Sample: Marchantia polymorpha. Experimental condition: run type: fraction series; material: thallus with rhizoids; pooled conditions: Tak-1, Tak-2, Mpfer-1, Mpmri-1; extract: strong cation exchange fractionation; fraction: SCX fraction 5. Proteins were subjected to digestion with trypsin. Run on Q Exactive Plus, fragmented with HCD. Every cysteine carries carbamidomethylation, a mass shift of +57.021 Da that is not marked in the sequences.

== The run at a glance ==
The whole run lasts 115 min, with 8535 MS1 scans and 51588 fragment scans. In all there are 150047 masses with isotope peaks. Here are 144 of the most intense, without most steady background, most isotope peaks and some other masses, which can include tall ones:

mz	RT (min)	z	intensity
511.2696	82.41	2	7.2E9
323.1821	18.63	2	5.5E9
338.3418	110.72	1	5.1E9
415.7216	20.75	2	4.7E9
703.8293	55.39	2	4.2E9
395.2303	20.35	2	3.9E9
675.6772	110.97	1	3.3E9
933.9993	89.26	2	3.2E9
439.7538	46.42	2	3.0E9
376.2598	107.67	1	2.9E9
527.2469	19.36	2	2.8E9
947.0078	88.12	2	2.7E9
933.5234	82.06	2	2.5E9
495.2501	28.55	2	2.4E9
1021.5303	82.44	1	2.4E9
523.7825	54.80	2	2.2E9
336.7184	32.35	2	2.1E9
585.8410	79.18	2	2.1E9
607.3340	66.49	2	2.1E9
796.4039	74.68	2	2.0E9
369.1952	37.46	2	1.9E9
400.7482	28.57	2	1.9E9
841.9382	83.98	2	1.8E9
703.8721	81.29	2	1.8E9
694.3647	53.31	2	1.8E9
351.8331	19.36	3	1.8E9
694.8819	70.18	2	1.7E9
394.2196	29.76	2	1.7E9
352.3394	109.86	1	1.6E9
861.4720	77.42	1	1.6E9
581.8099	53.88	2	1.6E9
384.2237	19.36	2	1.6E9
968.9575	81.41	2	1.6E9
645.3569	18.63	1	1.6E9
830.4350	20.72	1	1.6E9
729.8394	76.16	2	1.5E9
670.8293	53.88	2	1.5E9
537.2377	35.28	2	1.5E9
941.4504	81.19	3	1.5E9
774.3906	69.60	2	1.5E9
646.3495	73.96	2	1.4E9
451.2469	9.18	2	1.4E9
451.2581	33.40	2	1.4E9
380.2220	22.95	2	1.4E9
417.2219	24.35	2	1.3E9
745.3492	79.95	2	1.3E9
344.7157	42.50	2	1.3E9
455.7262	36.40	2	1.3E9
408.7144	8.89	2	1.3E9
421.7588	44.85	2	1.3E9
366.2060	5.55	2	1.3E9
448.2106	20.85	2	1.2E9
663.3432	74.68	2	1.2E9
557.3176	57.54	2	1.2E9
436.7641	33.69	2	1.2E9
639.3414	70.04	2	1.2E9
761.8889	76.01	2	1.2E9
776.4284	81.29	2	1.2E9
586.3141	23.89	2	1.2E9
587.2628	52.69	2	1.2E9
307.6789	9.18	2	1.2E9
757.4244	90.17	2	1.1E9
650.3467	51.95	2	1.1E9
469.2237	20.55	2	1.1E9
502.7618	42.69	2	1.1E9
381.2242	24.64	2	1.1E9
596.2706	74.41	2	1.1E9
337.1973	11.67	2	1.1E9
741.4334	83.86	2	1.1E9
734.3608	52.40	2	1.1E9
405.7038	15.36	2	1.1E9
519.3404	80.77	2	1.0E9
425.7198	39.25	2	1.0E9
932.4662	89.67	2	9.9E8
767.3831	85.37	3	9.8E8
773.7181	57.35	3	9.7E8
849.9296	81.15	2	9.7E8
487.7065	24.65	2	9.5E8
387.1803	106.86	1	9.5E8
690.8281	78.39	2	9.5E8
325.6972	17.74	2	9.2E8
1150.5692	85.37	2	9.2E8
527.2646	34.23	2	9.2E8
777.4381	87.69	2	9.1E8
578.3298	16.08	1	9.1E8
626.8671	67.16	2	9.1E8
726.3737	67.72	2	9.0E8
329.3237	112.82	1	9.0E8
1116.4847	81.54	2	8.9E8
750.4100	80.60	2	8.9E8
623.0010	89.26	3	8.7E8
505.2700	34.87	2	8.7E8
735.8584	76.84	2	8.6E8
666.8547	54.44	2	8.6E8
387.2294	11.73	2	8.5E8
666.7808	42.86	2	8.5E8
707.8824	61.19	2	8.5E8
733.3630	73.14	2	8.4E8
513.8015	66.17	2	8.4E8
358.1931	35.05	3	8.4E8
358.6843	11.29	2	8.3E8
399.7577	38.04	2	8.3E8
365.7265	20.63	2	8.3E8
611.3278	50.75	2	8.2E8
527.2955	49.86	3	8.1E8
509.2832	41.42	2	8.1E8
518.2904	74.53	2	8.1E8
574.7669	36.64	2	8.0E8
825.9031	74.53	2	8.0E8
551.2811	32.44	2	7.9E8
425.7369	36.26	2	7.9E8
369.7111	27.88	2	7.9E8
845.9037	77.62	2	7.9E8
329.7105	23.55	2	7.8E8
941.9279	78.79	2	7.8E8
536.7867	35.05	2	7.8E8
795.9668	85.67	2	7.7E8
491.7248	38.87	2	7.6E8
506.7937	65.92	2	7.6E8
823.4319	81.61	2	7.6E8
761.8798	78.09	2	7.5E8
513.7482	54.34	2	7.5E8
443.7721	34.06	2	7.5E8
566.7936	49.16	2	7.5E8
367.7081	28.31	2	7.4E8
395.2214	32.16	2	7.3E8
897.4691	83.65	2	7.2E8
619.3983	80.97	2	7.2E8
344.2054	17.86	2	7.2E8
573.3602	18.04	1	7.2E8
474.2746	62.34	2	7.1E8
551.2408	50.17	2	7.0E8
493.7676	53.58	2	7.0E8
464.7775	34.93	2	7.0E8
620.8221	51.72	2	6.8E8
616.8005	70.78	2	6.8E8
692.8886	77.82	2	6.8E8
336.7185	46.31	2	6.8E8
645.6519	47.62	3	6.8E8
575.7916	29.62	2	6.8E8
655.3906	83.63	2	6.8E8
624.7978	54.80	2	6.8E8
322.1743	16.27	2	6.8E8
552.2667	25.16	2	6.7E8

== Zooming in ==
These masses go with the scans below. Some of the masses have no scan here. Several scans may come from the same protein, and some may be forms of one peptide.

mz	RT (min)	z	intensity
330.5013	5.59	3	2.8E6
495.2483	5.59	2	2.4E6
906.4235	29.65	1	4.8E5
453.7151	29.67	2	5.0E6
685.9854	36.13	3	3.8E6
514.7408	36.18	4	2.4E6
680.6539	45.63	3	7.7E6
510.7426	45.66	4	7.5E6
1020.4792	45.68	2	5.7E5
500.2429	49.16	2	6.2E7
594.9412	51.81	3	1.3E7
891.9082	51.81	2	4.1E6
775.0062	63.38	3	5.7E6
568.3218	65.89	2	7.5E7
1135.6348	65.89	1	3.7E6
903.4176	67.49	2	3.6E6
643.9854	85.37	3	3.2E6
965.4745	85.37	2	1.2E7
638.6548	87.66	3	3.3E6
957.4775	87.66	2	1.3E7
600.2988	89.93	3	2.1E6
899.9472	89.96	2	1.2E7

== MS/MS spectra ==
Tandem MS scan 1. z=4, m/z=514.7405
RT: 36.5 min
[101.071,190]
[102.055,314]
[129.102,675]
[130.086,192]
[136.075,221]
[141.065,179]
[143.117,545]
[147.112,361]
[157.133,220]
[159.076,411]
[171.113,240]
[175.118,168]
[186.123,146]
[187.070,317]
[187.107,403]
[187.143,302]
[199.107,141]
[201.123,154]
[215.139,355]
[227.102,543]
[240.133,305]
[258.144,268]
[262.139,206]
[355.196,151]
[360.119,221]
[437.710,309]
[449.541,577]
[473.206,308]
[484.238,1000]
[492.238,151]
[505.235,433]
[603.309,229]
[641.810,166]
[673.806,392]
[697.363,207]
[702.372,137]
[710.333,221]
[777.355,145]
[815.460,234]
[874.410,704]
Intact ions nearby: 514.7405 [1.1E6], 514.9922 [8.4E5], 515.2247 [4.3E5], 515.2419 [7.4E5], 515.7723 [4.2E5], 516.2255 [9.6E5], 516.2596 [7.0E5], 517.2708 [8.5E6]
Ions assigned: y1+ = 147.11 | y6+ = 777.36 | y7+ = 874.41 | y7++ = 437.71 | y11++ = 673.81 | y11+++ = 449.54 | b2+ = 258.14 | b3+ = 355.20 | b4+ = 484.24 | b6+ = 710.33 | y1-H2O+ = 129.10 | y1-NH3+ = 130.09 | y11-CH4SO++ = 641.81 | b2-H2O+ = 240.13 | internal PM[+15.9949]D = 360.12 | internal PM[+15.9949]DI = 473.21 | immonium E = 102.06
First choice: KEPEPEPM[+15.9949]DIPDEEKEK (prob. 90%)
Protein: STI1 domain-containing protein (AXG93_2953s1090, A0A176WLB3)

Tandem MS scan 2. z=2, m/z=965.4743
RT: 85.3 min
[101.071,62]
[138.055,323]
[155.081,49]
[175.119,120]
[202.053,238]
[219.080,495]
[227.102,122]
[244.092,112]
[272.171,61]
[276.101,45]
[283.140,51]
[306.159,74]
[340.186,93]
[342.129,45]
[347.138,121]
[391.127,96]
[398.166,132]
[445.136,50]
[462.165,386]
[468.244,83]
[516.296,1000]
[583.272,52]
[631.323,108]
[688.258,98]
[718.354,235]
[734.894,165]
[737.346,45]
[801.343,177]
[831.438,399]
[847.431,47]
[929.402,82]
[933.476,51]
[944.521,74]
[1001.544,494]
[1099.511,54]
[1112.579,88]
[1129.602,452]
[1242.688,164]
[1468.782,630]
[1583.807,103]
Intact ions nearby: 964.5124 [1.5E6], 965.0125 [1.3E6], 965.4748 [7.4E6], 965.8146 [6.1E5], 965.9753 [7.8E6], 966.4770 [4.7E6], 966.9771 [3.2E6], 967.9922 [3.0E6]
Ions assigned: y1+ = 175.12 | y2+ = 306.16 | y4+ = 516.30 | y5+ = 631.32 | y6+ = 718.35 | y7+ = 831.44 | y8+ = 944.52 | y9+ = 1001.54 | y10+ = 1129.60 | y11+ = 1242.69 | y13+ = 1468.78 | y13++ = 734.89 | y14+ = 1583.81 | b2+ = 219.08 | b3+ = 347.14 | b4+ = 462.17 | b6+ = 688.26 | b7+ = 801.34 | b8+ = 929.40 | b10+ = 1099.51 | y10-NH3+ = 1112.58 | y15-H2O++ = 847.43 | b2-CH4SO+ = 155.08 | b3-CH4SO+ = 283.14 | b4-CH4SO+ = 398.17 | b4-NH3+ = 445.14 | b7-CH4SO+ = 737.35 | parent-CH4SO++ = 933.48 | internal PE = 227.10 | internal QD = 244.09 | internal M[+15.9949]Q = 276.10 | internal PEI = 340.19 | internal DPE = 342.13 | internal M[+15.9949]QD = 391.13 | internal PEIQ = 468.24 | immonium Q = 101.07
First choice: AM[+15.9949]QDPEIQGILSDPIMR (prob. 99%)
Protein: STI1 domain-containing protein (AXG93_2953s1090, A0A176WLB3)

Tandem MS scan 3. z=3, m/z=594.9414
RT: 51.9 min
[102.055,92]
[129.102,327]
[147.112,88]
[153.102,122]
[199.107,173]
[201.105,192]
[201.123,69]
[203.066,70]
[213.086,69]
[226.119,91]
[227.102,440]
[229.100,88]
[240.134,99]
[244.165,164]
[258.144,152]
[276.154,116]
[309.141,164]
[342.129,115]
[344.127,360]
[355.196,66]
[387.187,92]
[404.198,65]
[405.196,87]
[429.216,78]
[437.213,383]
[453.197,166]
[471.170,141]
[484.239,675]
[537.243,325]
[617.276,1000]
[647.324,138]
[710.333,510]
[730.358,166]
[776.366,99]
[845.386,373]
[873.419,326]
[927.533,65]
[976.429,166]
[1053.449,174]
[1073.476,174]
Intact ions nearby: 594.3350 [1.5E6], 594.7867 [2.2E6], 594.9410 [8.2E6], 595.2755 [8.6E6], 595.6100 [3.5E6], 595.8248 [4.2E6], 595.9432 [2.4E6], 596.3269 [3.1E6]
Against scan 1, the neutral mass is about 273.13 Da lighter. The peaks in common include scan 1's b2+, b3+, b4+, b6+ and y1+. Moved by the same mass, divided by the ion's charge: scan 1's y11++ to 537.24 (y9++ here).
Ions assigned: y1+ = 147.11 | y2+ = 276.15 | y3+ = 405.20 | y5+ = 617.28 | y5++ = 309.14 | y6+ = 730.36 | y7+ = 845.39 | y8+ = 976.43 | y9+ = 1073.48 | y9++ = 537.24 | b2+ = 258.14 | b3+ = 355.20 | b4+ = 484.24 | b6+ = 710.33 | b7++ = 404.20 | b9+ = 1053.45 | y1-H2O+ = 129.10 | y3-H2O+ = 387.19 | b2-H2O+ = 240.13 | internal EP-CO = 199.11 | internal PM-CO = 201.11 | internal PD = 213.09 | internal EP = 227.10 | internal PM = 229.10 | internal PDE = 342.13 | internal PMD = 344.13 | internal EPEP = 453.20 | internal PDEE = 471.17 | immonium E = 102.06
First choice: KEPEPEPMDIPDEEK (prob. 99%)
Protein: STI1 domain-containing protein (AXG93_2953s1090, A0A176WLB3)

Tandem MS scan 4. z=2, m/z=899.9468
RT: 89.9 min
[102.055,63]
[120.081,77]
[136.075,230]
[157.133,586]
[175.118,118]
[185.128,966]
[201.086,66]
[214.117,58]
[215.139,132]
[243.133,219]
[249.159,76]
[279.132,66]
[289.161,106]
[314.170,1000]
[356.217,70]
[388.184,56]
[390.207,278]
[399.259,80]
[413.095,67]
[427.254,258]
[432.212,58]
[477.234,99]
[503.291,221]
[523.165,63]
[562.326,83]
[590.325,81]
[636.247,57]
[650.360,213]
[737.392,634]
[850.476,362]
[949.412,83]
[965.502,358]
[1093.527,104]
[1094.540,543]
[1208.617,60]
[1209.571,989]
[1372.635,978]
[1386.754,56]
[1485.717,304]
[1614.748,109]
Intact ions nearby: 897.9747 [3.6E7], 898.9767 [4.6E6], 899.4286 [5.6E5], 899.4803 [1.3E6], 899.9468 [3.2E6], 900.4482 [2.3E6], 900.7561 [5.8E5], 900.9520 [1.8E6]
Ions assigned: y1+ = 175.12 | y2+ = 289.16 | y3+ = 390.21 | y4+ = 503.29 | y5+ = 650.36 | y6+ = 737.39 | y7+ = 850.48 | y8+ = 965.50 | y9+ = 1094.54 | y10+ = 1209.57 | y11+ = 1372.64 | y12+ = 1485.72 | y13+ = 1614.75 | b2+ = 185.13 | b3+ = 314.17 | b4+ = 427.25 | b8+ = 949.41 | a2+ = 157.13 | a4+ = 399.26 | internal LT = 215.14 | internal LE = 243.13 | internal LEL = 356.22 | internal YDED = 523.17 | immonium E = 102.06 | immonium F = 120.08 | immonium Y = 136.08
First choice: ALELYDEDISFLTNR (prob. 99%)
Protein: STI1 domain-containing protein (AXG93_2953s1090, A0A176WLB3)

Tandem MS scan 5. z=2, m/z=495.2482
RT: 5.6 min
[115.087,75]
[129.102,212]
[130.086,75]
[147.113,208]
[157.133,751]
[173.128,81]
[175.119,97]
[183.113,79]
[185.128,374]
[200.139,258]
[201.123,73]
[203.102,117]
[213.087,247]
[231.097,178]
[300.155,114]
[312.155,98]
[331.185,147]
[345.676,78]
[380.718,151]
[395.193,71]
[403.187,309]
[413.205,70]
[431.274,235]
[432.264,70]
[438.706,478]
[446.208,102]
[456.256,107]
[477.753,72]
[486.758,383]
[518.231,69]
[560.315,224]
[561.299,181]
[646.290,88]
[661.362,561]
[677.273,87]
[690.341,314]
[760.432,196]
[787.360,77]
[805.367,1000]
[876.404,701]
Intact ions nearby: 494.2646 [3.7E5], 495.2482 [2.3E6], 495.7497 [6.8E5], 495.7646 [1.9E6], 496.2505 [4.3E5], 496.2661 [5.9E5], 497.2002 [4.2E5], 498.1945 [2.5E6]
Ions assigned: y1+ = 147.11 | y4+ = 561.30 | y5+ = 690.34 | y5++ = 345.68 | y6+ = 805.37 | y6++ = 403.19 | y7+ = 876.40 | y7++ = 438.71 | b2+ = 185.13 | b3+ = 300.16 | y1-H2O+ = 129.10 | y1-NH3+ = 130.09 | y6-H2O+ = 787.36 | a2+ = 157.13
First choice: LADEEREK (prob. 99%)
Protein: STI1 domain-containing protein (AXG93_2953s1090, A0A176WLB3)
Probably co-isolated: ETVTEAGRK, charge 2, m/z 495.77; its peaks: b2+ = 231.10 | y4+ = 431.27 | y5+ = 560.32 | y6+ = 661.36 | y7+ = 760.43

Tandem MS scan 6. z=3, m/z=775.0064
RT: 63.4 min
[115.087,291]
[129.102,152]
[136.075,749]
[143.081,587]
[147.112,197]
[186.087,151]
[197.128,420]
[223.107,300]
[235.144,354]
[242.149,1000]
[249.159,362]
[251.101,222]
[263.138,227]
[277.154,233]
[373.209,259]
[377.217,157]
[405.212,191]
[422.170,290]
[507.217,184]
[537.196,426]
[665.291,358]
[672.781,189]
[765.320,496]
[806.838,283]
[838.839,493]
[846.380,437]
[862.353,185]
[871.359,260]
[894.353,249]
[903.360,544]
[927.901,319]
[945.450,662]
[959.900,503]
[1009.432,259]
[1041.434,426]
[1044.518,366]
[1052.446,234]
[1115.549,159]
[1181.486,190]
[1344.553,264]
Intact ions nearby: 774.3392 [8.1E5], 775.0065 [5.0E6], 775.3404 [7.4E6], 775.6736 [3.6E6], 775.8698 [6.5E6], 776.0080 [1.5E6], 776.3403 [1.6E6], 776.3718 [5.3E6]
Ions assigned: y1+ = 147.11 | y3+ = 422.17 | y4+ = 537.20 | y5+ = 665.29 | y8+ = 1052.45 | y9+ = 1181.49 | y10+ = 1344.55 | y10++ = 672.78 | y12++ = 765.32 | y13++ = 838.84 | y14++ = 903.36 | y15++ = 959.90 | y16++ = 1041.43 | b2+ = 143.08 | b3+ = 242.15 | b4+ = 405.21 | y1-H2O+ = 129.10 | y13-CH4SO++ = 806.84 | y14-CH4SO++ = 871.36 | y14-H2O++ = 894.35 | y15-CH4SO++ = 927.90 | y16-CH4SO++ = 1009.43 | a2+ = 115.09 | a4+ = 377.22 | internal GQ = 186.09 | internal VY-CO = 235.14 | internal YL-CO = 249.16 | internal VY = 263.14 | internal YL = 277.15 | immonium Y = 136.08
First choice: AAVYLEM[+15.9949]GQYENCIKDCDK (prob. 99%)
Protein: STI1 domain-containing protein (AXG93_2953s1090, A0A176WLB3)
Probably co-isolated: SYANAVVSAAEDPEK, charge 2, m/z 775.87; its peaks: b2+ = 251.10 | y3+ = 373.21 | b5+ = 507.22 | y8+ = 846.38 | y9+ = 945.45 | y10+ = 1044.52 | y11+ = 1115.55

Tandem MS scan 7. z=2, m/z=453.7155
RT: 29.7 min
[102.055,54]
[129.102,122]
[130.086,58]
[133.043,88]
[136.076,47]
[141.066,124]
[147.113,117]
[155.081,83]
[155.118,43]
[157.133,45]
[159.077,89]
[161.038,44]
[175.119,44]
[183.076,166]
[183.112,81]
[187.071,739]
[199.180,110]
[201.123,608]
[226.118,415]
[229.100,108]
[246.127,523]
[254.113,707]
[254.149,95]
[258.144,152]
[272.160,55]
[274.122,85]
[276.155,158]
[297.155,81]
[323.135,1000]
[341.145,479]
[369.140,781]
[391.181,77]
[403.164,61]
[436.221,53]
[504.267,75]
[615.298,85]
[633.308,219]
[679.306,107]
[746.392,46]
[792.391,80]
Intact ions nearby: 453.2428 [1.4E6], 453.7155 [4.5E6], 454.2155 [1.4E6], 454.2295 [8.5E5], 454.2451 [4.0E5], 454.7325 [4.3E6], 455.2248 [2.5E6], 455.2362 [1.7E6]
Ions assigned: y1+ = 147.11 | y2+ = 276.16 | y3+ = 391.18 | y4+ = 504.27 | y5+ = 633.31 | y6+ = 746.39 | b2+ = 274.12 | b3+ = 403.16 | y1-H2O+ = 129.10 | y1-NH3+ = 130.09 | y2-H2O+ = 258.14 | y5-H2O+ = 615.30 | a1+ = 133.04 | a2+ = 246.13 | immonium E = 102.06
First choice: CIEIDEK (prob. 99%)
Protein: STI1 domain-containing protein (AXG93_2953s1090, A0A176WLB3)

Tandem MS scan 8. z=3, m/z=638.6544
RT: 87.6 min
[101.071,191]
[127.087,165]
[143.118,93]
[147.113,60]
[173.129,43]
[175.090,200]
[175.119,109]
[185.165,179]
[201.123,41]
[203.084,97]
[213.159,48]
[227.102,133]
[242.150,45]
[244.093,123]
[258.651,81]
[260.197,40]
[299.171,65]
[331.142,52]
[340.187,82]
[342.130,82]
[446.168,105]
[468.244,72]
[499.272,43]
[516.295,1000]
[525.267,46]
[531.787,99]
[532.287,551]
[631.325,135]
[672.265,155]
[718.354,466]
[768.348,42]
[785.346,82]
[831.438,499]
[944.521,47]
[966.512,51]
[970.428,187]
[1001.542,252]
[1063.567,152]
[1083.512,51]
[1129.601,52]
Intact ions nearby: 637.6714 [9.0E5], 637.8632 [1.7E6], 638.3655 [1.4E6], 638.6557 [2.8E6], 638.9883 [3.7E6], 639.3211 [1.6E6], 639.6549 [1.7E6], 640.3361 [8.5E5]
Compared with scan 2, this peptide measures about 15.99 Da lighter. Recurring here: scan 2's y1+, y4+, y5+, y6+, y7+, y8+, y9+ and y10+. Moved by the same mass: that scan's b2+ to 203.08, b3+ to 331.14, b4+ to 446.17, b6+ to 672.27, b7+ to 785.35.
Ions assigned: y1+ = 175.12 | y4+ = 516.30 | y4++ = 258.65 | y5+ = 631.33 | y6+ = 718.35 | y7+ = 831.44 | y8+ = 944.52 | y9+ = 1001.54 | y10+ = 1129.60 | b2+ = 203.08 | b3+ = 331.14 | b4+ = 446.17 | b6+ = 672.27 | b7+ = 785.35 | b9+ = 970.43 | b10+ = 1083.51 | y4-NH3+ = 499.27 | a2+ = 175.09 | internal LS-CO = 173.13 | internal LS = 201.12 | internal PE = 227.10 | internal IQ = 242.15 | internal QD = 244.09 | internal IQG = 299.17 | internal PEI = 340.19 | internal DPE = 342.13 | internal PEIQ = 468.24 | internal PEIQG = 525.27 | immonium Q = 101.07
First choice: AMQDPEIQGILSDPIMR (prob. 99%)
Protein: STI1 domain-containing protein (AXG93_2953s1090, A0A176WLB3)

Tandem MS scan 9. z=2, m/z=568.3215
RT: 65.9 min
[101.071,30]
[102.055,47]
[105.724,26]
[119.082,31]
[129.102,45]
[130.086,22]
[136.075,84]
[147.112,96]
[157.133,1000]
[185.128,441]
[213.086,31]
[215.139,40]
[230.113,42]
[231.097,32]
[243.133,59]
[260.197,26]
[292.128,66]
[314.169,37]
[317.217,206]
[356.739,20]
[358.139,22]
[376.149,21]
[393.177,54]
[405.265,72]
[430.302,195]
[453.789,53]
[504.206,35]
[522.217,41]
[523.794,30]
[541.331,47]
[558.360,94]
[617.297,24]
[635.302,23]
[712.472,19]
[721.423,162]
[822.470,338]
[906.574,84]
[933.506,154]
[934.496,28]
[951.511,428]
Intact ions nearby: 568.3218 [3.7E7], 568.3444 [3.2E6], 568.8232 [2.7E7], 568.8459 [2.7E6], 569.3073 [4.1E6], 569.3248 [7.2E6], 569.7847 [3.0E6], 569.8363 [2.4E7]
Ions assigned: y1+ = 147.11 | y2+ = 260.20 | y3+ = 317.22 | y4+ = 430.30 | y5+ = 558.36 | y6+ = 721.42 | y7+ = 822.47 | y8+ = 951.51 | b2+ = 185.13 | b3+ = 314.17 | y1-H2O+ = 129.10 | y1-NH3+ = 130.09 | y5-NH3+ = 541.33 | y8-H2O+ = 933.51 | y9-H2O++ = 523.79 | a2+ = 157.13 | internal ET-H2O = 213.09 | internal LE-CO = 215.14 | internal ET = 231.10 | internal LE = 243.13 | internal YQ = 292.13 | internal TYQ = 393.18 | internal ETYQ = 522.22 | immonium Q = 101.07 | immonium E = 102.06 | immonium Y = 136.08
First choice: ALETYQIGLK (prob. 99%)
Protein: STI1 domain-containing protein (AXG93_2953s1090, A0A176WLB3)

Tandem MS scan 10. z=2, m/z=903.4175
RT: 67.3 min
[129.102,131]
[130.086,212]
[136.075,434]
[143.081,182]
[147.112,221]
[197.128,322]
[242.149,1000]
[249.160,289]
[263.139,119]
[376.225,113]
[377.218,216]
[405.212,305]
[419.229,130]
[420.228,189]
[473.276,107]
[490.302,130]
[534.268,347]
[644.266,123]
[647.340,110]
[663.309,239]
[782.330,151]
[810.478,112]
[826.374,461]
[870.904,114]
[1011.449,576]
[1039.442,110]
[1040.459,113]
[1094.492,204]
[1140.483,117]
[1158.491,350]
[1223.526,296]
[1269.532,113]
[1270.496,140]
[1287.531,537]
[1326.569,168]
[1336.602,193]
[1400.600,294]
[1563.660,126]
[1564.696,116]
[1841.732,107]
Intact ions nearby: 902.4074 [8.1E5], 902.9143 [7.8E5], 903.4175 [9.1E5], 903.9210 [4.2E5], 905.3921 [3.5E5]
Ions assigned: y1+ = 147.11 | y3+ = 420.23 | y4+ = 534.27 | y5+ = 663.31 | y6+ = 826.37 | y8+ = 1011.45 | y9+ = 1158.49 | y10+ = 1287.53 | y10++ = 644.27 | y11+ = 1400.60 | y12+ = 1563.66 | y12++ = 782.33 | b2+ = 143.08 | b3+ = 242.15 | b4+ = 405.21 | b6+ = 647.34 | y1-H2O+ = 129.10 | y1-NH3+ = 130.09 | y9-CH4SO+ = 1094.49 | y9-H2O+ = 1140.48 | y10-CH4SO+ = 1223.53 | y10-H2O+ = 1269.53 | y10-NH3+ = 1270.50 | a4+ = 377.22 | internal VY = 263.14 | internal VYL = 376.23 | immonium Y = 136.08
First choice: AAVYLEM[+15.9949]GQYENCIK via the M+1 peak (prob. 99%)
Protein: STI1 domain-containing protein (AXG93_2953s1090, A0A176WLB3)

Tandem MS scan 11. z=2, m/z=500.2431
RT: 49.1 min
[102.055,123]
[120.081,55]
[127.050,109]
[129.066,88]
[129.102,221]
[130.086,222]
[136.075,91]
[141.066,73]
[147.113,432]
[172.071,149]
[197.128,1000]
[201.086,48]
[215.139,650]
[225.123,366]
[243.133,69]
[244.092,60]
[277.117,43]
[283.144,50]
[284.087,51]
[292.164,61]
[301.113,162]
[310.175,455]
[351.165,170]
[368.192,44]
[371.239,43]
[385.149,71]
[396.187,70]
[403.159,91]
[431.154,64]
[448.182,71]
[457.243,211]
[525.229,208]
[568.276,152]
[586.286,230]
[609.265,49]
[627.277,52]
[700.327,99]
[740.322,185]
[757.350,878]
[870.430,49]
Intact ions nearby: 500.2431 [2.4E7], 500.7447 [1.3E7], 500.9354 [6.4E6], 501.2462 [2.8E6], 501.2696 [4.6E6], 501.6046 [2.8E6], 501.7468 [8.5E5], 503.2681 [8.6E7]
Ions assigned: y1+ = 147.11 | y2+ = 310.18 | y3+ = 457.24 | y4+ = 586.29 | y5+ = 700.33 | y6+ = 757.35 | y7+ = 870.43 | b2+ = 243.13 | y1-H2O+ = 129.10 | y1-NH3+ = 130.09 | y2-H2O+ = 292.16 | y4-H2O+ = 568.28 | y6-NH3+ = 740.32 | b2-H2O+ = 225.12 | b4-H2O+ = 396.19 | b5-H2O+ = 525.23 | a1+ = 102.06 | a2+ = 215.14 | internal GN = 172.07 | internal NE = 244.09 | internal EF = 277.12 | internal GNE = 301.11 | internal GNEF = 448.18 | immonium F = 120.08 | immonium Y = 136.08
First choice: ELGNEFYK (prob. 99%)
Protein: STI1 domain-containing protein (AXG93_2953s1090, A0A176WLB3)

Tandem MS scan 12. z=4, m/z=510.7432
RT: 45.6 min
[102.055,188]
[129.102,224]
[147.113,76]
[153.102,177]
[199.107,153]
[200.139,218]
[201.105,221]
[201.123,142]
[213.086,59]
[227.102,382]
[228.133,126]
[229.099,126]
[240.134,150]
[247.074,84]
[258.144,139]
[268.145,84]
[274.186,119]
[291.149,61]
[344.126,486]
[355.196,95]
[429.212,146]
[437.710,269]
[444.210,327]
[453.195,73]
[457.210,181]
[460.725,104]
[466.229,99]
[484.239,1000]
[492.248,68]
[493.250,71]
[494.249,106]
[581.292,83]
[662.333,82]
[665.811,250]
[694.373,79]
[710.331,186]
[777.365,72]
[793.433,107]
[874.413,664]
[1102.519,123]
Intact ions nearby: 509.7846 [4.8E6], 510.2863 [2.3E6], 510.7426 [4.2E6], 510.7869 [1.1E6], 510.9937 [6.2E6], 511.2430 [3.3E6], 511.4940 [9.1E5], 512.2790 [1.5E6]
Relative to scan 1, this peptide measures about 15.99 Da lighter. Recurring here: scan 1's b2+, b3+, b4+, b6+, y1+, y6+, y7+ and y7++. Moved by the same mass, divided by the ion's charge: that scan's y11++ to 665.81, y11+++ to 444.21.
Ions assigned: y1+ = 147.11 | y5+ = 662.33 | y6+ = 777.37 | y7+ = 874.41 | y7++ = 437.71 | y8++ = 494.25 | y9+ = 1102.52 | y11++ = 665.81 | y11+++ = 444.21 | b2+ = 258.14 | b3+ = 355.20 | b4+ = 484.24 | b5+ = 581.29 | b5++ = 291.15 | b6+ = 710.33 | y1-H2O+ = 129.10 | b2-H2O+ = 240.13 | b4-H2O+ = 466.23 | internal EP-CO = 199.11 | internal PM-CO = 201.11 | internal PD = 213.09 | internal EP = 227.10 | internal PM = 229.10 | internal MD = 247.07 | internal PMD = 344.13 | internal EPEP = 453.20 | internal PMDI = 457.21 | immonium E = 102.06
First choice: KEPEPEPMDIPDEEKEK (prob. 99%)
Protein: STI1 domain-containing protein (AXG93_2953s1090, A0A176WLB3)

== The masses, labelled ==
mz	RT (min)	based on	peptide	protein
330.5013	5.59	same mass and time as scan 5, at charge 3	LADEEREK	STI1 domain-containing protein (A0A176WLB3)
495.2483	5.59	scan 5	LADEEREK	STI1 domain-containing protein (A0A176WLB3)
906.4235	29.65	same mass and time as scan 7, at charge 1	CIEIDEK	STI1 domain-containing protein (A0A176WLB3)
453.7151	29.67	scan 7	CIEIDEK	STI1 domain-containing protein (A0A176WLB3)
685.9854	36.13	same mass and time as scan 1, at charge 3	KEPEPEPM[+15.9949]DIPDEEKEK	STI1 domain-containing protein (A0A176WLB3)
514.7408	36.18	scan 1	KEPEPEPM[+15.9949]DIPDEEKEK	STI1 domain-containing protein (A0A176WLB3)
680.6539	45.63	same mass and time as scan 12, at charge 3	KEPEPEPMDIPDEEKEK	STI1 domain-containing protein (A0A176WLB3)
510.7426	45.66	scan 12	KEPEPEPMDIPDEEKEK	STI1 domain-containing protein (A0A176WLB3)
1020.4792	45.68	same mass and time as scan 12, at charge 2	KEPEPEPMDIPDEEKEK	STI1 domain-containing protein (A0A176WLB3)
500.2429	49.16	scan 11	ELGNEFYK	STI1 domain-containing protein (A0A176WLB3)
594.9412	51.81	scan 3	KEPEPEPMDIPDEEK	STI1 domain-containing protein (A0A176WLB3)
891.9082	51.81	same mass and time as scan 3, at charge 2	KEPEPEPMDIPDEEK	STI1 domain-containing protein (A0A176WLB3)
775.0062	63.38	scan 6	AAVYLEM[+15.9949]GQYENCIKDCDK	STI1 domain-containing protein (A0A176WLB3)
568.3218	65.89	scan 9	ALETYQIGLK	STI1 domain-containing protein (A0A176WLB3)
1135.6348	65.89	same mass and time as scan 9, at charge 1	ALETYQIGLK	STI1 domain-containing protein (A0A176WLB3)
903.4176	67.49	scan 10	AAVYLEM[+15.9949]GQYENCIK via the M+1 peak	STI1 domain-containing protein (A0A176WLB3)
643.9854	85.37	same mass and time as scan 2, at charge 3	AM[+15.9949]QDPEIQGILSDPIMR	STI1 domain-containing protein (A0A176WLB3)
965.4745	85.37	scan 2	AM[+15.9949]QDPEIQGILSDPIMR	STI1 domain-containing protein (A0A176WLB3)
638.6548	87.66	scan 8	AMQDPEIQGILSDPIMR	STI1 domain-containing protein (A0A176WLB3)
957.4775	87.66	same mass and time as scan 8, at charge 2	AMQDPEIQGILSDPIMR	STI1 domain-containing protein (A0A176WLB3)
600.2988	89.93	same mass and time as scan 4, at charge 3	ALELYDEDISFLTNR	STI1 domain-containing protein (A0A176WLB3)
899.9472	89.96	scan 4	ALELYDEDISFLTNR	STI1 domain-containing protein (A0A176WLB3)

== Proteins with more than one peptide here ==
- Scans 1, 2, 3, 4, 5, 6, 7, 8, 9, 10, 11 and 12: 10 peptides of STI1 domain-containing protein (AXG93_2953s1090, A0A176WLB3). These scans cover residues 376-392, 404-411, 425-458, 537-544, 598-604, 625-634 and 681-697 of its 735 residues.